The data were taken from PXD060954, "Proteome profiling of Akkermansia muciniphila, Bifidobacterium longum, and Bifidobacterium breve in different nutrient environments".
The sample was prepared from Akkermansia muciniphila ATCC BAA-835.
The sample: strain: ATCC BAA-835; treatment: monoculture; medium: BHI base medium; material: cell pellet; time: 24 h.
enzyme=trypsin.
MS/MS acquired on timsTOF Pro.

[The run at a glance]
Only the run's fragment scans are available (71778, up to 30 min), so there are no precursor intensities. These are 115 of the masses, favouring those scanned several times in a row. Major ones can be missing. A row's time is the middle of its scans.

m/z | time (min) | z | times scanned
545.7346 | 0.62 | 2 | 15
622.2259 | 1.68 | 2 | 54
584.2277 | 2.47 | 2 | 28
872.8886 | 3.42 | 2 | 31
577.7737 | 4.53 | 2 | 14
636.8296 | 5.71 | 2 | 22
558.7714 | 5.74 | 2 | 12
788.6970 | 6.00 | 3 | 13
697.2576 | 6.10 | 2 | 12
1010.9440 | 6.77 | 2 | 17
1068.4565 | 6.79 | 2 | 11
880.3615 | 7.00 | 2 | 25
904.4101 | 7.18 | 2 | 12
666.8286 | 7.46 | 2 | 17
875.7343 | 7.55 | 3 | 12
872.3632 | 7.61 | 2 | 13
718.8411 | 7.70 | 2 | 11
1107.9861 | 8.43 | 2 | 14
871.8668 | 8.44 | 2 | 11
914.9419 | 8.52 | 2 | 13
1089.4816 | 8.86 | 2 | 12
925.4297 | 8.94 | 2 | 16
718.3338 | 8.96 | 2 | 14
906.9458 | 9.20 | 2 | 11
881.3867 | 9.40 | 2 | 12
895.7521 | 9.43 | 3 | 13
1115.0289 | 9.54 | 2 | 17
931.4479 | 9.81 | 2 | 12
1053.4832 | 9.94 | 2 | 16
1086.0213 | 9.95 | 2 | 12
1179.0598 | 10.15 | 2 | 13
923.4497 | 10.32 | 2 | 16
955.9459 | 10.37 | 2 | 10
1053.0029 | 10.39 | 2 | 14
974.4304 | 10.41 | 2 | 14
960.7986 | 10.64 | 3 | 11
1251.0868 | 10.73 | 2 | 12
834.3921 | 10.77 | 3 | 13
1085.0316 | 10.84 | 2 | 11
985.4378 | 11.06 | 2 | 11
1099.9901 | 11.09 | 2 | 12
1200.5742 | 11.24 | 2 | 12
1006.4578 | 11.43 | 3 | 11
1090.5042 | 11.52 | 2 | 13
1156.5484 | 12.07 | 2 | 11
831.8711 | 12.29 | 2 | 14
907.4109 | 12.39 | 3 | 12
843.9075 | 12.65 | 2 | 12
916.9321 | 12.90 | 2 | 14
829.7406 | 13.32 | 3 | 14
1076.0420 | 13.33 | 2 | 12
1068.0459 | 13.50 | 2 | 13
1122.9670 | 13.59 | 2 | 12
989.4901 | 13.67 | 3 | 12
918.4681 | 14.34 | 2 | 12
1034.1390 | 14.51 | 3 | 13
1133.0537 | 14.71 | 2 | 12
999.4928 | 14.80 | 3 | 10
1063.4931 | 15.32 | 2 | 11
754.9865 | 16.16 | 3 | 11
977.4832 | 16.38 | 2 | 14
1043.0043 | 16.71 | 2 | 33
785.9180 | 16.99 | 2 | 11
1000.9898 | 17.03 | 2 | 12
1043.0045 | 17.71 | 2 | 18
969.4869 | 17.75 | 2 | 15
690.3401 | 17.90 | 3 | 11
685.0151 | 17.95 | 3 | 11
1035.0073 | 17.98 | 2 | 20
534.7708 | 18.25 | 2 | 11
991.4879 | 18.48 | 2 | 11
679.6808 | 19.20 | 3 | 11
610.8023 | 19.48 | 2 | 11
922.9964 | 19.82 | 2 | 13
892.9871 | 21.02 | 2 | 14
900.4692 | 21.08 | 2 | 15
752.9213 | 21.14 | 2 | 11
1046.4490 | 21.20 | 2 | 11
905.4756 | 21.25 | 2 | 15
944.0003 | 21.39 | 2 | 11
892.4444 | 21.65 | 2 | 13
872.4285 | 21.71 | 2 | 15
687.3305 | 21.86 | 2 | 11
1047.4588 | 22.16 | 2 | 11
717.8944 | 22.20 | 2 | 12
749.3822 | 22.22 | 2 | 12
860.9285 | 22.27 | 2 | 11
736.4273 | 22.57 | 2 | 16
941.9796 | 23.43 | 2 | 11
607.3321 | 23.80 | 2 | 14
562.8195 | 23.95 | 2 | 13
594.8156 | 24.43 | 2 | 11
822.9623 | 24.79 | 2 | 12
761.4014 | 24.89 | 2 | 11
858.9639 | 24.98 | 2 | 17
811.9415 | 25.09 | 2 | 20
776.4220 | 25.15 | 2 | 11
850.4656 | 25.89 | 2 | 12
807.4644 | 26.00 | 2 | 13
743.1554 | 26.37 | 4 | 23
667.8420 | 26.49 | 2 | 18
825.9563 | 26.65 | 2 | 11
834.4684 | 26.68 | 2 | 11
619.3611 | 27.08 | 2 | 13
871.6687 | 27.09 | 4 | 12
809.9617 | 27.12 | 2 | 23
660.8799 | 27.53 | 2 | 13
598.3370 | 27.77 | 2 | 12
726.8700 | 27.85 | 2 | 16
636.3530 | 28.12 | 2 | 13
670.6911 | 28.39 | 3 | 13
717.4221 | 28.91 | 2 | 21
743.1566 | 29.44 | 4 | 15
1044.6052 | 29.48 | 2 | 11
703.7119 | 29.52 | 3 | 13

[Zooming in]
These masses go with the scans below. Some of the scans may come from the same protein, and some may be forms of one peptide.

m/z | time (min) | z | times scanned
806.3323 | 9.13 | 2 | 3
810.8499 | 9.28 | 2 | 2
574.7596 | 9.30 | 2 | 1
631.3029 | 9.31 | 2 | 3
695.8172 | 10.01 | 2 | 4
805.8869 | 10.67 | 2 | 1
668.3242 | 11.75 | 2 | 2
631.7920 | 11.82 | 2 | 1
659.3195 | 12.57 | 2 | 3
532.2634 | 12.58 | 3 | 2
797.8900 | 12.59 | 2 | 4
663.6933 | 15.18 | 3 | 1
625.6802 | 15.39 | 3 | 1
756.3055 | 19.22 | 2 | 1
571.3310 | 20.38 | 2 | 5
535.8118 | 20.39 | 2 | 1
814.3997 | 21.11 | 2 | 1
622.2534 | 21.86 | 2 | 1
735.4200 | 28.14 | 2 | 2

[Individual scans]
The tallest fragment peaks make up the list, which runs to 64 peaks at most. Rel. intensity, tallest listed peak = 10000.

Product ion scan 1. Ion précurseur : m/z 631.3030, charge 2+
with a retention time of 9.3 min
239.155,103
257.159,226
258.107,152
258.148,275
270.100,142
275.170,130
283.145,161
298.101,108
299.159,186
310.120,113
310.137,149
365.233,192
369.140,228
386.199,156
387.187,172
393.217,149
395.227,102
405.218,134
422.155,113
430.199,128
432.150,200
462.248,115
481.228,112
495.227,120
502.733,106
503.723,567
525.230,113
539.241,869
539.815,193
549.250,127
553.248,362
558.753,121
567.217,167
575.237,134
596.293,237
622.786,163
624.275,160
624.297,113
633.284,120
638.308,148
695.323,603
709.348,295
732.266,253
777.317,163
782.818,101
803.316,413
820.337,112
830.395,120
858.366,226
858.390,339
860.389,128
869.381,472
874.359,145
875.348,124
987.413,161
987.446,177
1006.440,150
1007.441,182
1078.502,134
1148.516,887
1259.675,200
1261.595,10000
Fragment assignments: y2 275.170; y5 638.308; y6 709.348; y7 869.381; y8 1006.440; y8^2+ 503.723; y9^2+ 539.241; y10 1148.516; b4 393.217; b5 553.248; b6 624.297; b7 695.323; b8 858.390; b9 987.446; y2-H2O 257.159; y2-NH3 258.148; y3-H2O 386.199; y3-NH3 387.187; b10-H2O^2+ 549.250; a6 596.293; a8 830.395; p-NH3^2+ 622.786; p 1261.595; y8 M+1 1007.441
Suggested sequence: IAAHC[+57.0215]AAYEQK
Posterior probability: 99%

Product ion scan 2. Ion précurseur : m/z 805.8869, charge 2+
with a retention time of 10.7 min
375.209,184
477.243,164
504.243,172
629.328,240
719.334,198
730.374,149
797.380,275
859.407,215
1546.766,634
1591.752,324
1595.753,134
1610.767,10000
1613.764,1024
Fragment assignments: y6 629.328; y7 730.374; y8 859.407; b3 375.209; b4 504.243; p-NH3^2+ 797.380; p 1610.767
Suggested sequence: M[+15.9949]KVETFETPQDAAK
Posterior probability: 90%

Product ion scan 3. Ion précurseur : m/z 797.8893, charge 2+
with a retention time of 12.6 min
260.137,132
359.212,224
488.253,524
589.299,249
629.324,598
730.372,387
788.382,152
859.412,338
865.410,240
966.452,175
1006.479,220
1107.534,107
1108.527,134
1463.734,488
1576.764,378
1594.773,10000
Against scan 2, this peptide measures about 16.00 Da lighter. The peaks in common include scan 2's y6, y7 and y8. Shifted by that mass: scan 2's b3 to 359.212, b4 to 488.253.
Fragment assignments: y6 629.324; y7 730.372; y8 859.412; y9 1006.479; y10 1107.534; y13 1463.734; b3 359.212; b4 488.253; b5 589.299; b7 865.410; b8 966.452; p 1594.773
Suggested sequence: MKVETFETPQDAAK
Posterior probability: 99%

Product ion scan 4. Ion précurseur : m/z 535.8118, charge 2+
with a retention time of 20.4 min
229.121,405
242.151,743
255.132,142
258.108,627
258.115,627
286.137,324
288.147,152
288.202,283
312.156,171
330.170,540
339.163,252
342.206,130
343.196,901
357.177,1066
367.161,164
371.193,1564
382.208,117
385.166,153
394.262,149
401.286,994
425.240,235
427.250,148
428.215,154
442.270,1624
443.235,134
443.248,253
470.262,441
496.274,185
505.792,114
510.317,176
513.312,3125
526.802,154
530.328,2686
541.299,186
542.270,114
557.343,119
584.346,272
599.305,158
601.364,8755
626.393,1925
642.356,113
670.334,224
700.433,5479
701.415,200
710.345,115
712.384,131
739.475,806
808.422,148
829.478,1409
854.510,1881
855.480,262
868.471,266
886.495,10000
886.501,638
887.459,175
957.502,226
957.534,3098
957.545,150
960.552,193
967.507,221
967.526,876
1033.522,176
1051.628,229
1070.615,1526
Fragment assignments: y2 288.202; y3 401.286; y4 530.328; y5 601.364; y6 700.433; y7 829.478; y8 886.501; y9 957.534; b3 242.151; b4 371.193; b5 470.262; b6 541.299; b7 670.334; y4-NH3 513.312; y5-NH3 584.346; y6-NH3^2+ 342.206; a4 343.196; p-H2O^2+ 526.802; p 1070.615; internal AGE 258.108; internal GEV 286.137; internal AGEV 357.177
Suggested sequence: LAGEVAELIR
Posterior probability: 99%

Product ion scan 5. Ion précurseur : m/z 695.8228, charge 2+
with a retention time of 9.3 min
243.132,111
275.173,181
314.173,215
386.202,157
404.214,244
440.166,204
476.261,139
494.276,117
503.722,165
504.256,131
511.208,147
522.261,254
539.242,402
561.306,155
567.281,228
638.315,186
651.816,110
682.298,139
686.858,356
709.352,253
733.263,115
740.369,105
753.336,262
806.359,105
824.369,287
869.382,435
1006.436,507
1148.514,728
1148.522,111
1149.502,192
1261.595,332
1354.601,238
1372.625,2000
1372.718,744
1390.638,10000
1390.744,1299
Compared with scan 1, the neutral mass is about 129.04 Da heavier. Shared peaks include scan 1's y2, y5, y6, y7, y8, y8^2+, y9^2+ and y10. Shifted by that mass: that scan's b4 to 522.261 (b5 here), b5 to 682.298 (b6 here), b6 to 753.336 (b7 here), b7 to 824.369 (b8 here).
Fragment assignments: y2 275.173; y3 404.214; y4 567.281; y5 638.315; y6 709.352; y7 869.382; y8 1006.436; y8^2+ 503.722; y9^2+ 539.242; y10 1148.514; y11 1261.595; b2 243.132; b3 314.173; b5 522.261; b6 682.298; b7 753.336; b8 824.369; y3-H2O 386.202; b5-H2O 504.256; b8-H2O 806.359; p 1390.638
Suggested sequence: EIAAHC[+57.0215]AAYEQK
Posterior probability: 99%

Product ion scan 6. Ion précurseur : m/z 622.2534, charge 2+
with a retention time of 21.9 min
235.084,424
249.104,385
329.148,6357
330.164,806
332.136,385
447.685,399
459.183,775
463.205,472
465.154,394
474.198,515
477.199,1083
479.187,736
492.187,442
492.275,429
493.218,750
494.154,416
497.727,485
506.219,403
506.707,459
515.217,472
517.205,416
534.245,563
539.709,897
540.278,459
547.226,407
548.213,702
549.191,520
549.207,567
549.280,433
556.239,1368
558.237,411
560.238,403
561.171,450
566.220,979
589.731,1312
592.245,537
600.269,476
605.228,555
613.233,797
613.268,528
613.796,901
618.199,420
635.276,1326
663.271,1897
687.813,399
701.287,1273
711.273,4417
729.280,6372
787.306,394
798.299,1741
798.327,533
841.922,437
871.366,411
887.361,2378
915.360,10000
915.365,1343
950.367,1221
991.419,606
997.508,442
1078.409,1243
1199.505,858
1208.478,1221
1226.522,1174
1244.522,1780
Fragment assignments: y2 329.148; y7 991.419; b4 479.187; b5 566.220; b6 729.280; b7 915.365; b8 1078.409; b8^2+ 539.709; b2-H2O 235.084; b3-H2O 332.136; b5-H2O 548.213; b6-H2O 711.273; a6 701.287; a7 887.361; internal PESY 477.199; internal PESYW 663.271
Suggested sequence: DHPESYWYF
Posterior probability: 99%

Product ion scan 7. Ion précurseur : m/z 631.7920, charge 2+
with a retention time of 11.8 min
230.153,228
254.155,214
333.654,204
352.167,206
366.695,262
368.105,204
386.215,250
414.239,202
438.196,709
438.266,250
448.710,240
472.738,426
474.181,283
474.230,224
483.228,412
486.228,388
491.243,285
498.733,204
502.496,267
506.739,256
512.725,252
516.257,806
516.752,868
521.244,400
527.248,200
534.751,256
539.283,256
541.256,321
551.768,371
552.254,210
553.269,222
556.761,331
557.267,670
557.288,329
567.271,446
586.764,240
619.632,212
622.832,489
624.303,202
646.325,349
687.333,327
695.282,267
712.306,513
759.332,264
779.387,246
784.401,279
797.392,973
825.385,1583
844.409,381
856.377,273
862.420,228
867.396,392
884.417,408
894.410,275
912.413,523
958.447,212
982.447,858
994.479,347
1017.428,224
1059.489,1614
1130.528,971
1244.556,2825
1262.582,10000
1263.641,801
Fragment assignments: y4 438.196; y9 994.479; b6 712.306; b7 825.385; b8 912.413; b9 1059.489; b10 1130.528; y10-H2O^2+ 557.267; b6-NH3 695.282; b8-H2O 894.410; b9-H2O^2+ 521.244; b10-H2O^2+ 556.761; a7 797.392; p 1262.582
Suggested sequence: MHKEEGLSFAN
Posterior probability: 99%

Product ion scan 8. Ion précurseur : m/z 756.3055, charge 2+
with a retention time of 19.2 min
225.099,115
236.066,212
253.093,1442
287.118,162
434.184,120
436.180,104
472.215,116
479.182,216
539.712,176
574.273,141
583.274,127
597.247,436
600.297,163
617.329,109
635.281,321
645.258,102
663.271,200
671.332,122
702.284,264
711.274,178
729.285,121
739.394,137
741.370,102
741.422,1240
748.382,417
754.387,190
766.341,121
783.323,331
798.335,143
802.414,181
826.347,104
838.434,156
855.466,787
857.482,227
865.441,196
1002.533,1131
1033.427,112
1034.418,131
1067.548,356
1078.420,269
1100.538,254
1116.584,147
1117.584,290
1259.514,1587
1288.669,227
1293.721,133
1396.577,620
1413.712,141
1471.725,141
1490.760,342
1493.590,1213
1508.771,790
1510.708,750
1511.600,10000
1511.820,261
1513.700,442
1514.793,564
Relative to scan 6, this peptide measures about 268.10 Da heavier. The peaks in common include scan 6's b4, b6, b8 and b8^2+. Shifted by that mass: that scan's y2 to 597.247 (y4 here), y7 to 1259.514 (y9 here).
Fragment assignments: y2 287.118; y3 434.184; y4 597.247; y5 783.323; y7 1033.427; y9 1259.514; y10 1396.577; b2 253.093; b4 479.182; b6 729.285; b8 1078.420; b8^2+ 539.712; b6-H2O 711.274; a2 225.099; p 1511.600; internal PESYW 663.271
Suggested sequence: DHPESYWYFMH
Posterior probability: 99%

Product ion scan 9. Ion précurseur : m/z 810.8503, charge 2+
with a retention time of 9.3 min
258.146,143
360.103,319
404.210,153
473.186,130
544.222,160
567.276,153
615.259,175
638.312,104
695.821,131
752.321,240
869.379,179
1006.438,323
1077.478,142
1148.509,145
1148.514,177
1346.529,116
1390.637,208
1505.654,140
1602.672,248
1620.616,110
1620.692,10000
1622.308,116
Compared with scan 5, the neutral mass is about 230.05 Da heavier. The peaks in common include that scan's y3, y4, y5, y7, y8 and y10. Shifted by that mass: scan 5's b2 to 473.186 (b4 here), b3 to 544.222 (b5 here), b5 to 752.321 (b7 here).
Fragment assignments: y3 404.210; y4 567.276; y5 638.312; y7 869.379; y8 1006.438; y9 1077.478; y10 1148.514; y12 1390.637; y12^2+ 695.821; y13 1505.654; b3 360.103; b4 473.186; b5 544.222; b6 615.259; b7 752.321; b12 1346.529; y2-NH3 258.146; p 1620.692
Suggested sequence: DDEIAAHC[+57.0215]AAYEQK
Posterior probability: 99%

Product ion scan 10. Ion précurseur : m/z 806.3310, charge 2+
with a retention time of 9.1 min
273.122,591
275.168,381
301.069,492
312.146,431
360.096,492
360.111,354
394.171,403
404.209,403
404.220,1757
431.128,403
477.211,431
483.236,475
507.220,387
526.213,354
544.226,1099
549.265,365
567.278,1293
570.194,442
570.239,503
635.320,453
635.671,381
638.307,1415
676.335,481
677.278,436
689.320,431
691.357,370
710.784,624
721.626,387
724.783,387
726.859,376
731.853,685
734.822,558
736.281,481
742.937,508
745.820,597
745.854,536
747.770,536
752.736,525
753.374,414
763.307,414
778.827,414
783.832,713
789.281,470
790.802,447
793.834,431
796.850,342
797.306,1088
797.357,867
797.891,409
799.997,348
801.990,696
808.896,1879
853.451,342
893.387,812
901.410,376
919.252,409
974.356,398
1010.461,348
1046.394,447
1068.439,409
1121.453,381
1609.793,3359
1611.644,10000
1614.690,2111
Fragment assignments: y2 275.168; y3 404.209; y4 567.278; y5 638.307; y9 1068.439; y10^2+ 570.239; b5 544.226; b9 974.356; y4-H2O 549.265; y10-H2O 1121.453; b5-H2O 526.213; p 1611.644
Suggested sequence: DDEIAAHC[+47.9847]AAYEQK
Posterior probability: 35%

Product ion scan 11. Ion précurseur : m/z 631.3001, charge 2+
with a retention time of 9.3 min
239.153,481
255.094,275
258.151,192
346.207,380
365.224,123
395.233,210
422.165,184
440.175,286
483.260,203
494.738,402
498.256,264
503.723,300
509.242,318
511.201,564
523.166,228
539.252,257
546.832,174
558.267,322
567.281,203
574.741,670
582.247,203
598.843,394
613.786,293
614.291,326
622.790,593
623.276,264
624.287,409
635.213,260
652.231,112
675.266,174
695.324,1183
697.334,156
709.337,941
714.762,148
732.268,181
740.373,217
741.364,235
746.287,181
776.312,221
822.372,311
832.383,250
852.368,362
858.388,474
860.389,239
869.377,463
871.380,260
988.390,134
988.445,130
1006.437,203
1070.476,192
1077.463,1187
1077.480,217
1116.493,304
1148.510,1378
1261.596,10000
Same precursor as scan 1 and at about the same time. Recurring here: scan 1's b6, b7, b8, y7, y8, y8^2+ and y10.
Fragment assignments: y4 567.281; y7 869.377; y8 1006.437; y8^2+ 503.723; y9 1077.480; y10 1148.510; b6 624.287; b7 695.324; b8 858.388; p-NH3^2+ 622.790; p 1261.596
Suggested sequence: IAAHC[+57.0215]AAYEQK
Posterior probability: 99%

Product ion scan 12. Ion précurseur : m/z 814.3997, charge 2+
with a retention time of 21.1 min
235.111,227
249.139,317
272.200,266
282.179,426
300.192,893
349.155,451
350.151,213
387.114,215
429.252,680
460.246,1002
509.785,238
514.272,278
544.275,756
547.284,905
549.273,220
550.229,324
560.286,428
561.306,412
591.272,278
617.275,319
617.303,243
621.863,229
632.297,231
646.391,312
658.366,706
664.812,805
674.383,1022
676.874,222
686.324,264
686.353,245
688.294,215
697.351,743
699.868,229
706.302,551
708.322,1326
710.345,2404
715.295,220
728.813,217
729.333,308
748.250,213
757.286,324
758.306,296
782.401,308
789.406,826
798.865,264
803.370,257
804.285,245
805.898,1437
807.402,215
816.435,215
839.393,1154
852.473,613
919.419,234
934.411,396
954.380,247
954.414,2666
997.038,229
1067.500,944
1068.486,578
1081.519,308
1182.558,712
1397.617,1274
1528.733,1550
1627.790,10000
Fragment assignments: y4 460.246; y5 547.284; y6 710.345; y7 839.393; y8 954.414; y9 1067.500; y10^2+ 591.272; y11^2+ 664.812; y12^2+ 708.322; y13 1528.733; b3 300.192; b5 561.306; b6 674.383; b7 789.406; b9 1081.519; y12-H2O 1397.617; b3-H2O 282.179; b4-H2O 429.252; b5-NH3 544.275; a3 272.200; a6 646.391; p-NH3^2+ 805.898; p 1627.790
Suggested sequence: VISFNLDEYSGLDR
Posterior probability: 99%

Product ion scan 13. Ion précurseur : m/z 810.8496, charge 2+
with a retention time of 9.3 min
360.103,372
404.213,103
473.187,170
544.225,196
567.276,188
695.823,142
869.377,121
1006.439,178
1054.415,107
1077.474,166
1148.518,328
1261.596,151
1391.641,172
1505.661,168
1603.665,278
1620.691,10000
Same precursor as scan 9 and at about the same time. Shared peaks include scan 9's y3, y4, y7, y8, y9, y10, y12^2+ and y13.
Fragment assignments: y3 404.213; y4 567.276; y7 869.377; y8 1006.439; y9 1077.474; y10 1148.518; y11 1261.596; y12^2+ 695.823; y13 1505.661; b3 360.103; b4 473.187; b5 544.225; b10 1054.415; p 1620.691
Suggested sequence: DDEIAAHC[+57.0215]AAYEQK
Posterior probability: 99%

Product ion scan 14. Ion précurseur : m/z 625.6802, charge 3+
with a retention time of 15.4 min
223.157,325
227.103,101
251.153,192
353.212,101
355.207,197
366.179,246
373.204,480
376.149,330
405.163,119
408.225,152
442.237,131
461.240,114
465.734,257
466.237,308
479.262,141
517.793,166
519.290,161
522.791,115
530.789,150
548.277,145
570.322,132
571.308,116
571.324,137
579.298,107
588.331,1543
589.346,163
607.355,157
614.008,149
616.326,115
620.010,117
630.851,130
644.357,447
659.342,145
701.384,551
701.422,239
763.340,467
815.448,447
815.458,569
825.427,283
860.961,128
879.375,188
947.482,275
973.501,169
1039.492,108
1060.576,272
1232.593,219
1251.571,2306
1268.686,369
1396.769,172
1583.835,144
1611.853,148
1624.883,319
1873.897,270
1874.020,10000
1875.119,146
Fragment assignments: y6 588.331; y7 701.422; y8 815.458; y12 1268.686; y13 1396.769; y15 1624.883; b2 251.153; b3 366.179; b4 479.262; b5 607.355; b8 947.482; b9 1060.576; b9^2+ 530.789; b11^2+ 644.357; b15^2+ 815.448; y6-H2O 570.322; y6-NH3 571.308; y16-NH3^2+ 860.961; b5-H2O 589.346; b7-H2O^2+ 408.225; b8-NH3^2+ 465.734; b10-NH3^2+ 579.298; b15-H2O 1611.853; a2 223.157; p-NH3^3+ 620.010
Suggested sequence: HIDIKPENINLPSGTVK
Posterior probability: 99%

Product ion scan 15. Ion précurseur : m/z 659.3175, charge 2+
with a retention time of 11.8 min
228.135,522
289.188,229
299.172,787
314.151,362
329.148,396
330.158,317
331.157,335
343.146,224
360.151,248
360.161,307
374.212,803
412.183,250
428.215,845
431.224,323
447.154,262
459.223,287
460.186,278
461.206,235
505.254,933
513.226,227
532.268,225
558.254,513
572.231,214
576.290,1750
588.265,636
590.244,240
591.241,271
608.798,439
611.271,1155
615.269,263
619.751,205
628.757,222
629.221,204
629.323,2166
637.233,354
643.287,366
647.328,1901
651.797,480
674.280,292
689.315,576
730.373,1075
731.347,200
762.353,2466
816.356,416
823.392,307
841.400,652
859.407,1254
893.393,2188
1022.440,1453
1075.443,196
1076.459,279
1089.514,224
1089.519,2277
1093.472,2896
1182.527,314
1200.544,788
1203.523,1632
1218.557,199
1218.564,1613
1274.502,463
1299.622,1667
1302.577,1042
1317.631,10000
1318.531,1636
Relative to scan 3, the neutral mass is about 277.14 Da lighter. Shared peaks include scan 3's y6, y7 and y8. Moved by the same mass: that scan's b7 to 588.265 (b5 here), b8 to 689.315 (b6 here).
Fragment assignments: y3 289.188; y5 532.268; y6 629.323; y7 730.373; y8 859.407; y10 1089.519; y11 1218.564; b4 459.223; b5 588.265; b6 689.315; y8-H2O 841.400; y11-H2O 1200.544; p 1317.631; internal PQDA 412.183; internal T[-18.0106]FET 461.206
Suggested sequence: VET[-18.0106]FETPQDAAK
Posterior probability: 60%
Also possible: VETFE[-18.0106]TPQDAAK (prob. 30%)

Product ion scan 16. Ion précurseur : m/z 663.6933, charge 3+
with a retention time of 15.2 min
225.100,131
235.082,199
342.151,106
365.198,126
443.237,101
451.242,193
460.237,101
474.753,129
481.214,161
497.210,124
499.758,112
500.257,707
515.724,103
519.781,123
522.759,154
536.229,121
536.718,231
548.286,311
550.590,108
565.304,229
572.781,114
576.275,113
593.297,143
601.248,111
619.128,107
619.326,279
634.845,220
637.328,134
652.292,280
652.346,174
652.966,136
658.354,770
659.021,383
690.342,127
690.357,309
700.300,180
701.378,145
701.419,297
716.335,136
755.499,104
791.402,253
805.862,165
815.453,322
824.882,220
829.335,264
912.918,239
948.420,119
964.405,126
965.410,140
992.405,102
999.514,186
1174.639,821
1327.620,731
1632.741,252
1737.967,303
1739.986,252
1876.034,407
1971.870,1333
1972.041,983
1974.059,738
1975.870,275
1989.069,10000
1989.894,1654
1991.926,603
Against scan 14, the neutral mass is about 114.04 Da heavier. Shared peaks include scan 14's y7 and y8. Moved by the same mass, divided by the ion's charge: scan 14's b2 to 365.198 (b3 here), b4 to 593.297 (b5 here), b9 to 1174.639 (b10 here), b11^2+ to 701.378 (b12^2+ here).
Fragment assignments: y7 701.419; y8 815.453; y12^2+ 634.845; y16 1737.967; b3 365.198; b5 593.297; b10 1174.639; b12^2+ 701.378; b2-NH3 235.082; b5-NH3 576.275; b9-NH3^2+ 522.759; p 1989.069
Suggested sequence: NHIDIKPENINLPSGTVK
Posterior probability: 85%

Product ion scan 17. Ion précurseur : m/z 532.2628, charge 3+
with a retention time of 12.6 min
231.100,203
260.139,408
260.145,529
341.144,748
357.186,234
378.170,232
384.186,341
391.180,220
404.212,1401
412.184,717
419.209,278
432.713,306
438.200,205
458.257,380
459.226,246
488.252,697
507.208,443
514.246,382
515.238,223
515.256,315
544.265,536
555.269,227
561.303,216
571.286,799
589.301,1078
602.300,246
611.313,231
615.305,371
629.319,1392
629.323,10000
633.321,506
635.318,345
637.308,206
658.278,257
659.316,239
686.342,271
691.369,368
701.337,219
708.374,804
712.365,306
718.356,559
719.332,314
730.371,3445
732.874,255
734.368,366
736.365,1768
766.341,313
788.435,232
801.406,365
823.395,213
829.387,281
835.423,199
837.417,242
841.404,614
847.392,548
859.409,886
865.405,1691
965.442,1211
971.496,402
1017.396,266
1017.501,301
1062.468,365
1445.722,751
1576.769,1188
The same neutral mass as scan 3, in a different charge state and at about the same time. Recurring here: scan 3's b4, b5, b7, y6, y7 and y8.
Fragment assignments: y4 404.212; y6 629.323; y7 730.371; y8 859.409; b2 260.145; b4 488.252; b5 589.301; b6 736.365; b7 865.405; y5-NH3 515.238; y6-H2O 611.313; y7-H2O 712.365; y8-H2O 841.404; y12-H2O^2+ 659.316; y13-H2O 1445.722; b5-H2O 571.286; b6-H2O 718.356; b6-NH3 719.332; b7-H2O 847.392; a5 561.303; a6 708.374; a7 837.417; internal PQD 341.144; internal PQDA 412.184; internal KVET 458.257; internal ETFE 507.208
Suggested sequence: MKVETFETPQDAAK
Posterior probability: 99%

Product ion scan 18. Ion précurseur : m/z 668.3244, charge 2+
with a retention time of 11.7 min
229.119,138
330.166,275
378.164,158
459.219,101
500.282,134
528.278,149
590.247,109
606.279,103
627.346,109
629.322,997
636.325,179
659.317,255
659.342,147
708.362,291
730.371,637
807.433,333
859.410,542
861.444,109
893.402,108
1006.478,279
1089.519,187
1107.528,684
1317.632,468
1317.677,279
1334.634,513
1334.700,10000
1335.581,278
Compared with scan 3, the neutral mass is about 259.13 Da lighter. The peaks in common include that scan's y6, y7, y8, y9 and y10. Moved by the same mass: that scan's b4 to 229.119 (b2 here), b5 to 330.166 (b3 here), b7 to 606.279 (b5 here).
Fragment assignments: y6 629.322; y7 730.371; y8 859.410; y9 1006.478; y10 1107.528; b2 229.119; b3 330.166; b5 606.279; y10-H2O 1089.519; b4-H2O 459.219; p-H2O^2+ 659.317; internal ETF 378.164
Suggested sequence: VETFETPQDAAK
Posterior probability: 90%
Apparently also in the isolation window: KGENVVAAEVYR, charge 2, m/z 667.85; its peaks: b5 528.278; b6 627.346; y6 708.362; y7 807.433

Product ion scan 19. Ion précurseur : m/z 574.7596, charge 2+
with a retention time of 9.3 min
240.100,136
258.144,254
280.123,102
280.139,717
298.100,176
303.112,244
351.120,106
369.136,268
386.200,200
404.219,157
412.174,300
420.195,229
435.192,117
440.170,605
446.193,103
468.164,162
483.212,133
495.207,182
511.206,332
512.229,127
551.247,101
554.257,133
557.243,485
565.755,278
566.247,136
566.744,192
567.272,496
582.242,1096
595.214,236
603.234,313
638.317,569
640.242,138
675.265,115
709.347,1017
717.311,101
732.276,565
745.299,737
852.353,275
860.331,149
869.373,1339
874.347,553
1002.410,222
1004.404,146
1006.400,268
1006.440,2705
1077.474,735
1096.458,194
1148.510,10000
Against scan 11, this peptide measures about 113.08 Da lighter. Recurring here: scan 11's y4, y7, y8 and y9. Moved by the same mass: scan 11's b6 to 511.206 (b5 here), b7 to 582.242 (b6 here), b8 to 745.299 (b7 here).
Fragment assignments: y3 404.219; y4 567.272; y5 638.317; y6 709.347; y7 869.373; y7^2+ 435.192; y8 1006.440; y9 1077.474; b3 280.139; b4 440.170; b5 511.206; b6 582.242; b7 745.299; b8 874.347; b9 1002.410; y2-NH3 258.144; y3-H2O 386.200; y7-NH3 852.353; y8-NH3^2+ 495.207; a4 412.174; a5 483.212; a7 717.311; p-H2O^2+ 565.755; p-NH3^2+ 566.247; p 1148.510; internal C[+57.0215]AA 303.112
Suggested sequence: AAHC[+57.0215]AAYEQK
Posterior probability: 99%

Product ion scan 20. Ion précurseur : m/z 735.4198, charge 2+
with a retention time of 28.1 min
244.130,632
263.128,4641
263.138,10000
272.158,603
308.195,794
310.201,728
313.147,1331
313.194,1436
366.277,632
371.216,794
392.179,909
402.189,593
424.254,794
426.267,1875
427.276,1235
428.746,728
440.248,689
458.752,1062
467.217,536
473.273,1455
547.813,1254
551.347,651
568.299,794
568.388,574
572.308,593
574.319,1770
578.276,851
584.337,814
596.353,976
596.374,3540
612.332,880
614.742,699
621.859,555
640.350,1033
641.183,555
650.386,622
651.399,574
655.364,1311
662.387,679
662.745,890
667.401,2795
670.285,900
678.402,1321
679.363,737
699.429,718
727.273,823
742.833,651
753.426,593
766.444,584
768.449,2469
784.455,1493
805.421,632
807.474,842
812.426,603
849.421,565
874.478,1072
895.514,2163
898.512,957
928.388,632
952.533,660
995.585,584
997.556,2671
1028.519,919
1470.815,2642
Fragment assignments: y2 263.138; y4 473.273; y5 574.319; y9 874.478; b4 426.267; b6 596.374; b7 667.401; b8 768.449; b11 997.556; b7-NH3 650.386; b9-H2O 807.474; internal PLP 308.195
Suggested sequence: NVVLGLATGATPLPF
Posterior probability: 99%

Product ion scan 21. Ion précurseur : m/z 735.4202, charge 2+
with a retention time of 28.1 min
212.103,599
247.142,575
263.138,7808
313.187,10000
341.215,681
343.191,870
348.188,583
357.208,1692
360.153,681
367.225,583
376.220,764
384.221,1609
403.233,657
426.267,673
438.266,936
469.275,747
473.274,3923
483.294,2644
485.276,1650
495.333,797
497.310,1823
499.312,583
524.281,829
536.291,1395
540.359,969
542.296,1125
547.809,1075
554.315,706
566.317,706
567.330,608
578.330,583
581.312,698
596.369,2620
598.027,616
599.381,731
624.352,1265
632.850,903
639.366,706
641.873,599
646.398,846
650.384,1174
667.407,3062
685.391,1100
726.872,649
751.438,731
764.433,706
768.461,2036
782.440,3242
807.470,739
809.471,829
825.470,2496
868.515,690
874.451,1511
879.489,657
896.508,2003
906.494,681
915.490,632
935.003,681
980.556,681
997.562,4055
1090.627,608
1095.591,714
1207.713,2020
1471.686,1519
The same precursor as scan 20 and at about the same time. Shared peaks include scan 20's b4, b6, b7, b8, b11, y2 and y4.
Fragment assignments: y2 263.138; y3 376.220; y4 473.274; y9 874.451; b3 313.187; b4 426.267; b5 483.294; b6 596.369; b7 667.407; b8 768.461; b9 825.470; b10 896.508; b11 997.562; b13 1207.713; b7-NH3 650.384; b8-NH3 751.438; b9-H2O 807.470; b10-NH3 879.489; b11-NH3 980.556; a10 868.515
Suggested sequence: NVVLGLATGATPLPF
Posterior probability: 99%

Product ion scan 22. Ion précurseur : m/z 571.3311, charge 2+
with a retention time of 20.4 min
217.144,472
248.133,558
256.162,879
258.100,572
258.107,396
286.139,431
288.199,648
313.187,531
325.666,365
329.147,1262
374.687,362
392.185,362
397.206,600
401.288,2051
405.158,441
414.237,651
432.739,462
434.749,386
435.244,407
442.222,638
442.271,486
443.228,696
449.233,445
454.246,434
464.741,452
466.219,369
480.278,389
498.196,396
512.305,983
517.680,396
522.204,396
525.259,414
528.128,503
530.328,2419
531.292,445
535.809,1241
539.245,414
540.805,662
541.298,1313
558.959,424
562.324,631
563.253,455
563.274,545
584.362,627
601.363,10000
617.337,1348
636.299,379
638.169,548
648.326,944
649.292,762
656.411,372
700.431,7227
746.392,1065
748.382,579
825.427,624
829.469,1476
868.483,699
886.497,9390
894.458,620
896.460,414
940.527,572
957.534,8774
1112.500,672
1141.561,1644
Relative to scan 4, the neutral mass is about 71.04 Da heavier. The peaks in common include that scan's y2, y3, y4, y5, y6, y7, y8 and y9. Shifted by that mass: that scan's b3 to 313.187 (b4 here), b4 to 442.222 (b5 here), b5 to 541.298 (b6 here).
Fragment assignments: y2 288.199; y3 401.288; y4 530.328; y5 601.363; y6 700.431; y7 829.469; y8 886.497; y9 957.534; y10^2+ 535.809; b3 256.162; b4 313.187; b5 442.222; b6 541.298; y8-H2O 868.483; y8-H2O^2+ 434.749; y8-NH3^2+ 435.244; y9-NH3 940.527; p-H2O^2+ 562.324; internal AGE 258.107; internal GEV 286.139
Suggested sequence: ALAGEVAELIR
Posterior probability: 99%

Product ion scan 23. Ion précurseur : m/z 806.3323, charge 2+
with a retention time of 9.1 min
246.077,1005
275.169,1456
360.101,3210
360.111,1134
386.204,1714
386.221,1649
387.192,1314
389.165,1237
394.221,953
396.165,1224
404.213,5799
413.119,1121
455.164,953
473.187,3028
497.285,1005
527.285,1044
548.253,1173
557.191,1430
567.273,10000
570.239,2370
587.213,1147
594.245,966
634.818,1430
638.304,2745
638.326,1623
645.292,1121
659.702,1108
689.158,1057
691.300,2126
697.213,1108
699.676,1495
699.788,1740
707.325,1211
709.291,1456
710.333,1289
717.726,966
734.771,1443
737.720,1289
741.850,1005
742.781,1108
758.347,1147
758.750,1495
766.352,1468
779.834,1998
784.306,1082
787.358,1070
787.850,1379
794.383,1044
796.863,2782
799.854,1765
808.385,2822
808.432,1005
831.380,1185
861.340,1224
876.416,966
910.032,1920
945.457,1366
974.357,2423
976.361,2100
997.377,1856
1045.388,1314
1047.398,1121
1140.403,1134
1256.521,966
Against scan 13, the neutral mass is about 9.03 Da lighter. Shared peaks include that scan's b3, b4, y3 and y4. Shifted by that mass, divided by the ion's charge: that scan's b10 to 1045.388, y12^2+ to 691.300.
Fragment assignments: y2 275.169; y3 404.213; y4 567.273; y5 638.304; y10^2+ 570.239; y12^2+ 691.300; b3 360.101; b4 473.187; b9 974.357; b10 1045.388; y3-H2O 386.204; y3-NH3 387.192
Suggested sequence: DDEIAAHC[+47.9847]AAYEQK
Posterior probability: 85%

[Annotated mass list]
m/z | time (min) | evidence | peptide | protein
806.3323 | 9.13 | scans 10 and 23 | DDEIAAHC[+47.9847]AAYEQK | nagB
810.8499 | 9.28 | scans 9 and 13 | DDEIAAHC[+57.0215]AAYEQK | nagB
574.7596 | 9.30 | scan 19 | AAHC[+57.0215]AAYEQK | nagB
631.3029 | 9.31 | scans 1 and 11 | IAAHC[+57.0215]AAYEQK | nagB
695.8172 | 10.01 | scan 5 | EIAAHC[+57.0215]AAYEQK | nagB
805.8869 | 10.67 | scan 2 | M[+15.9949]KVETFETPQDAAK | nagB
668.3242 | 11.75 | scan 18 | VETFETPQDAAK | nagB
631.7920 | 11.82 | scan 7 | MHKEEGLSFAN | nagB
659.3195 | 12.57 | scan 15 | VET[-18.0106]FETPQDAAK (site uncertain) | nagB
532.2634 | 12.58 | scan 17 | MKVETFETPQDAAK | nagB
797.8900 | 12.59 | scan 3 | MKVETFETPQDAAK | nagB
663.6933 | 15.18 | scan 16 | NHIDIKPENINLPSGTVK | nagB
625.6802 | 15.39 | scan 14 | HIDIKPENINLPSGTVK | nagB
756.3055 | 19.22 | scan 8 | DHPESYWYFMH | nagB
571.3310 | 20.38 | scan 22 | ALAGEVAELIR | nagB
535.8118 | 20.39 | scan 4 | LAGEVAELIR | nagB
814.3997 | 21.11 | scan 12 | VISFNLDEYSGLDR | nagB
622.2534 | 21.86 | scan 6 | DHPESYWYF | nagB
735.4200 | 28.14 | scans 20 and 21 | NVVLGLATGATPLPF | nagB

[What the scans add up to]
- Scans 1, 2, 3, 4, 5, 6, 7, 8, 9, 11, 12, 13, 14, 15, 16, 17, 18, 19, 20, 21, 22 and 23: 15 peptides of Glucosamine-6-phosphate deaminase (nagB, B2UN29). These scans cover residues 57-81, 89-103, 110-145 and 150-181 of its 303 residues. Scan 10 may belong here too.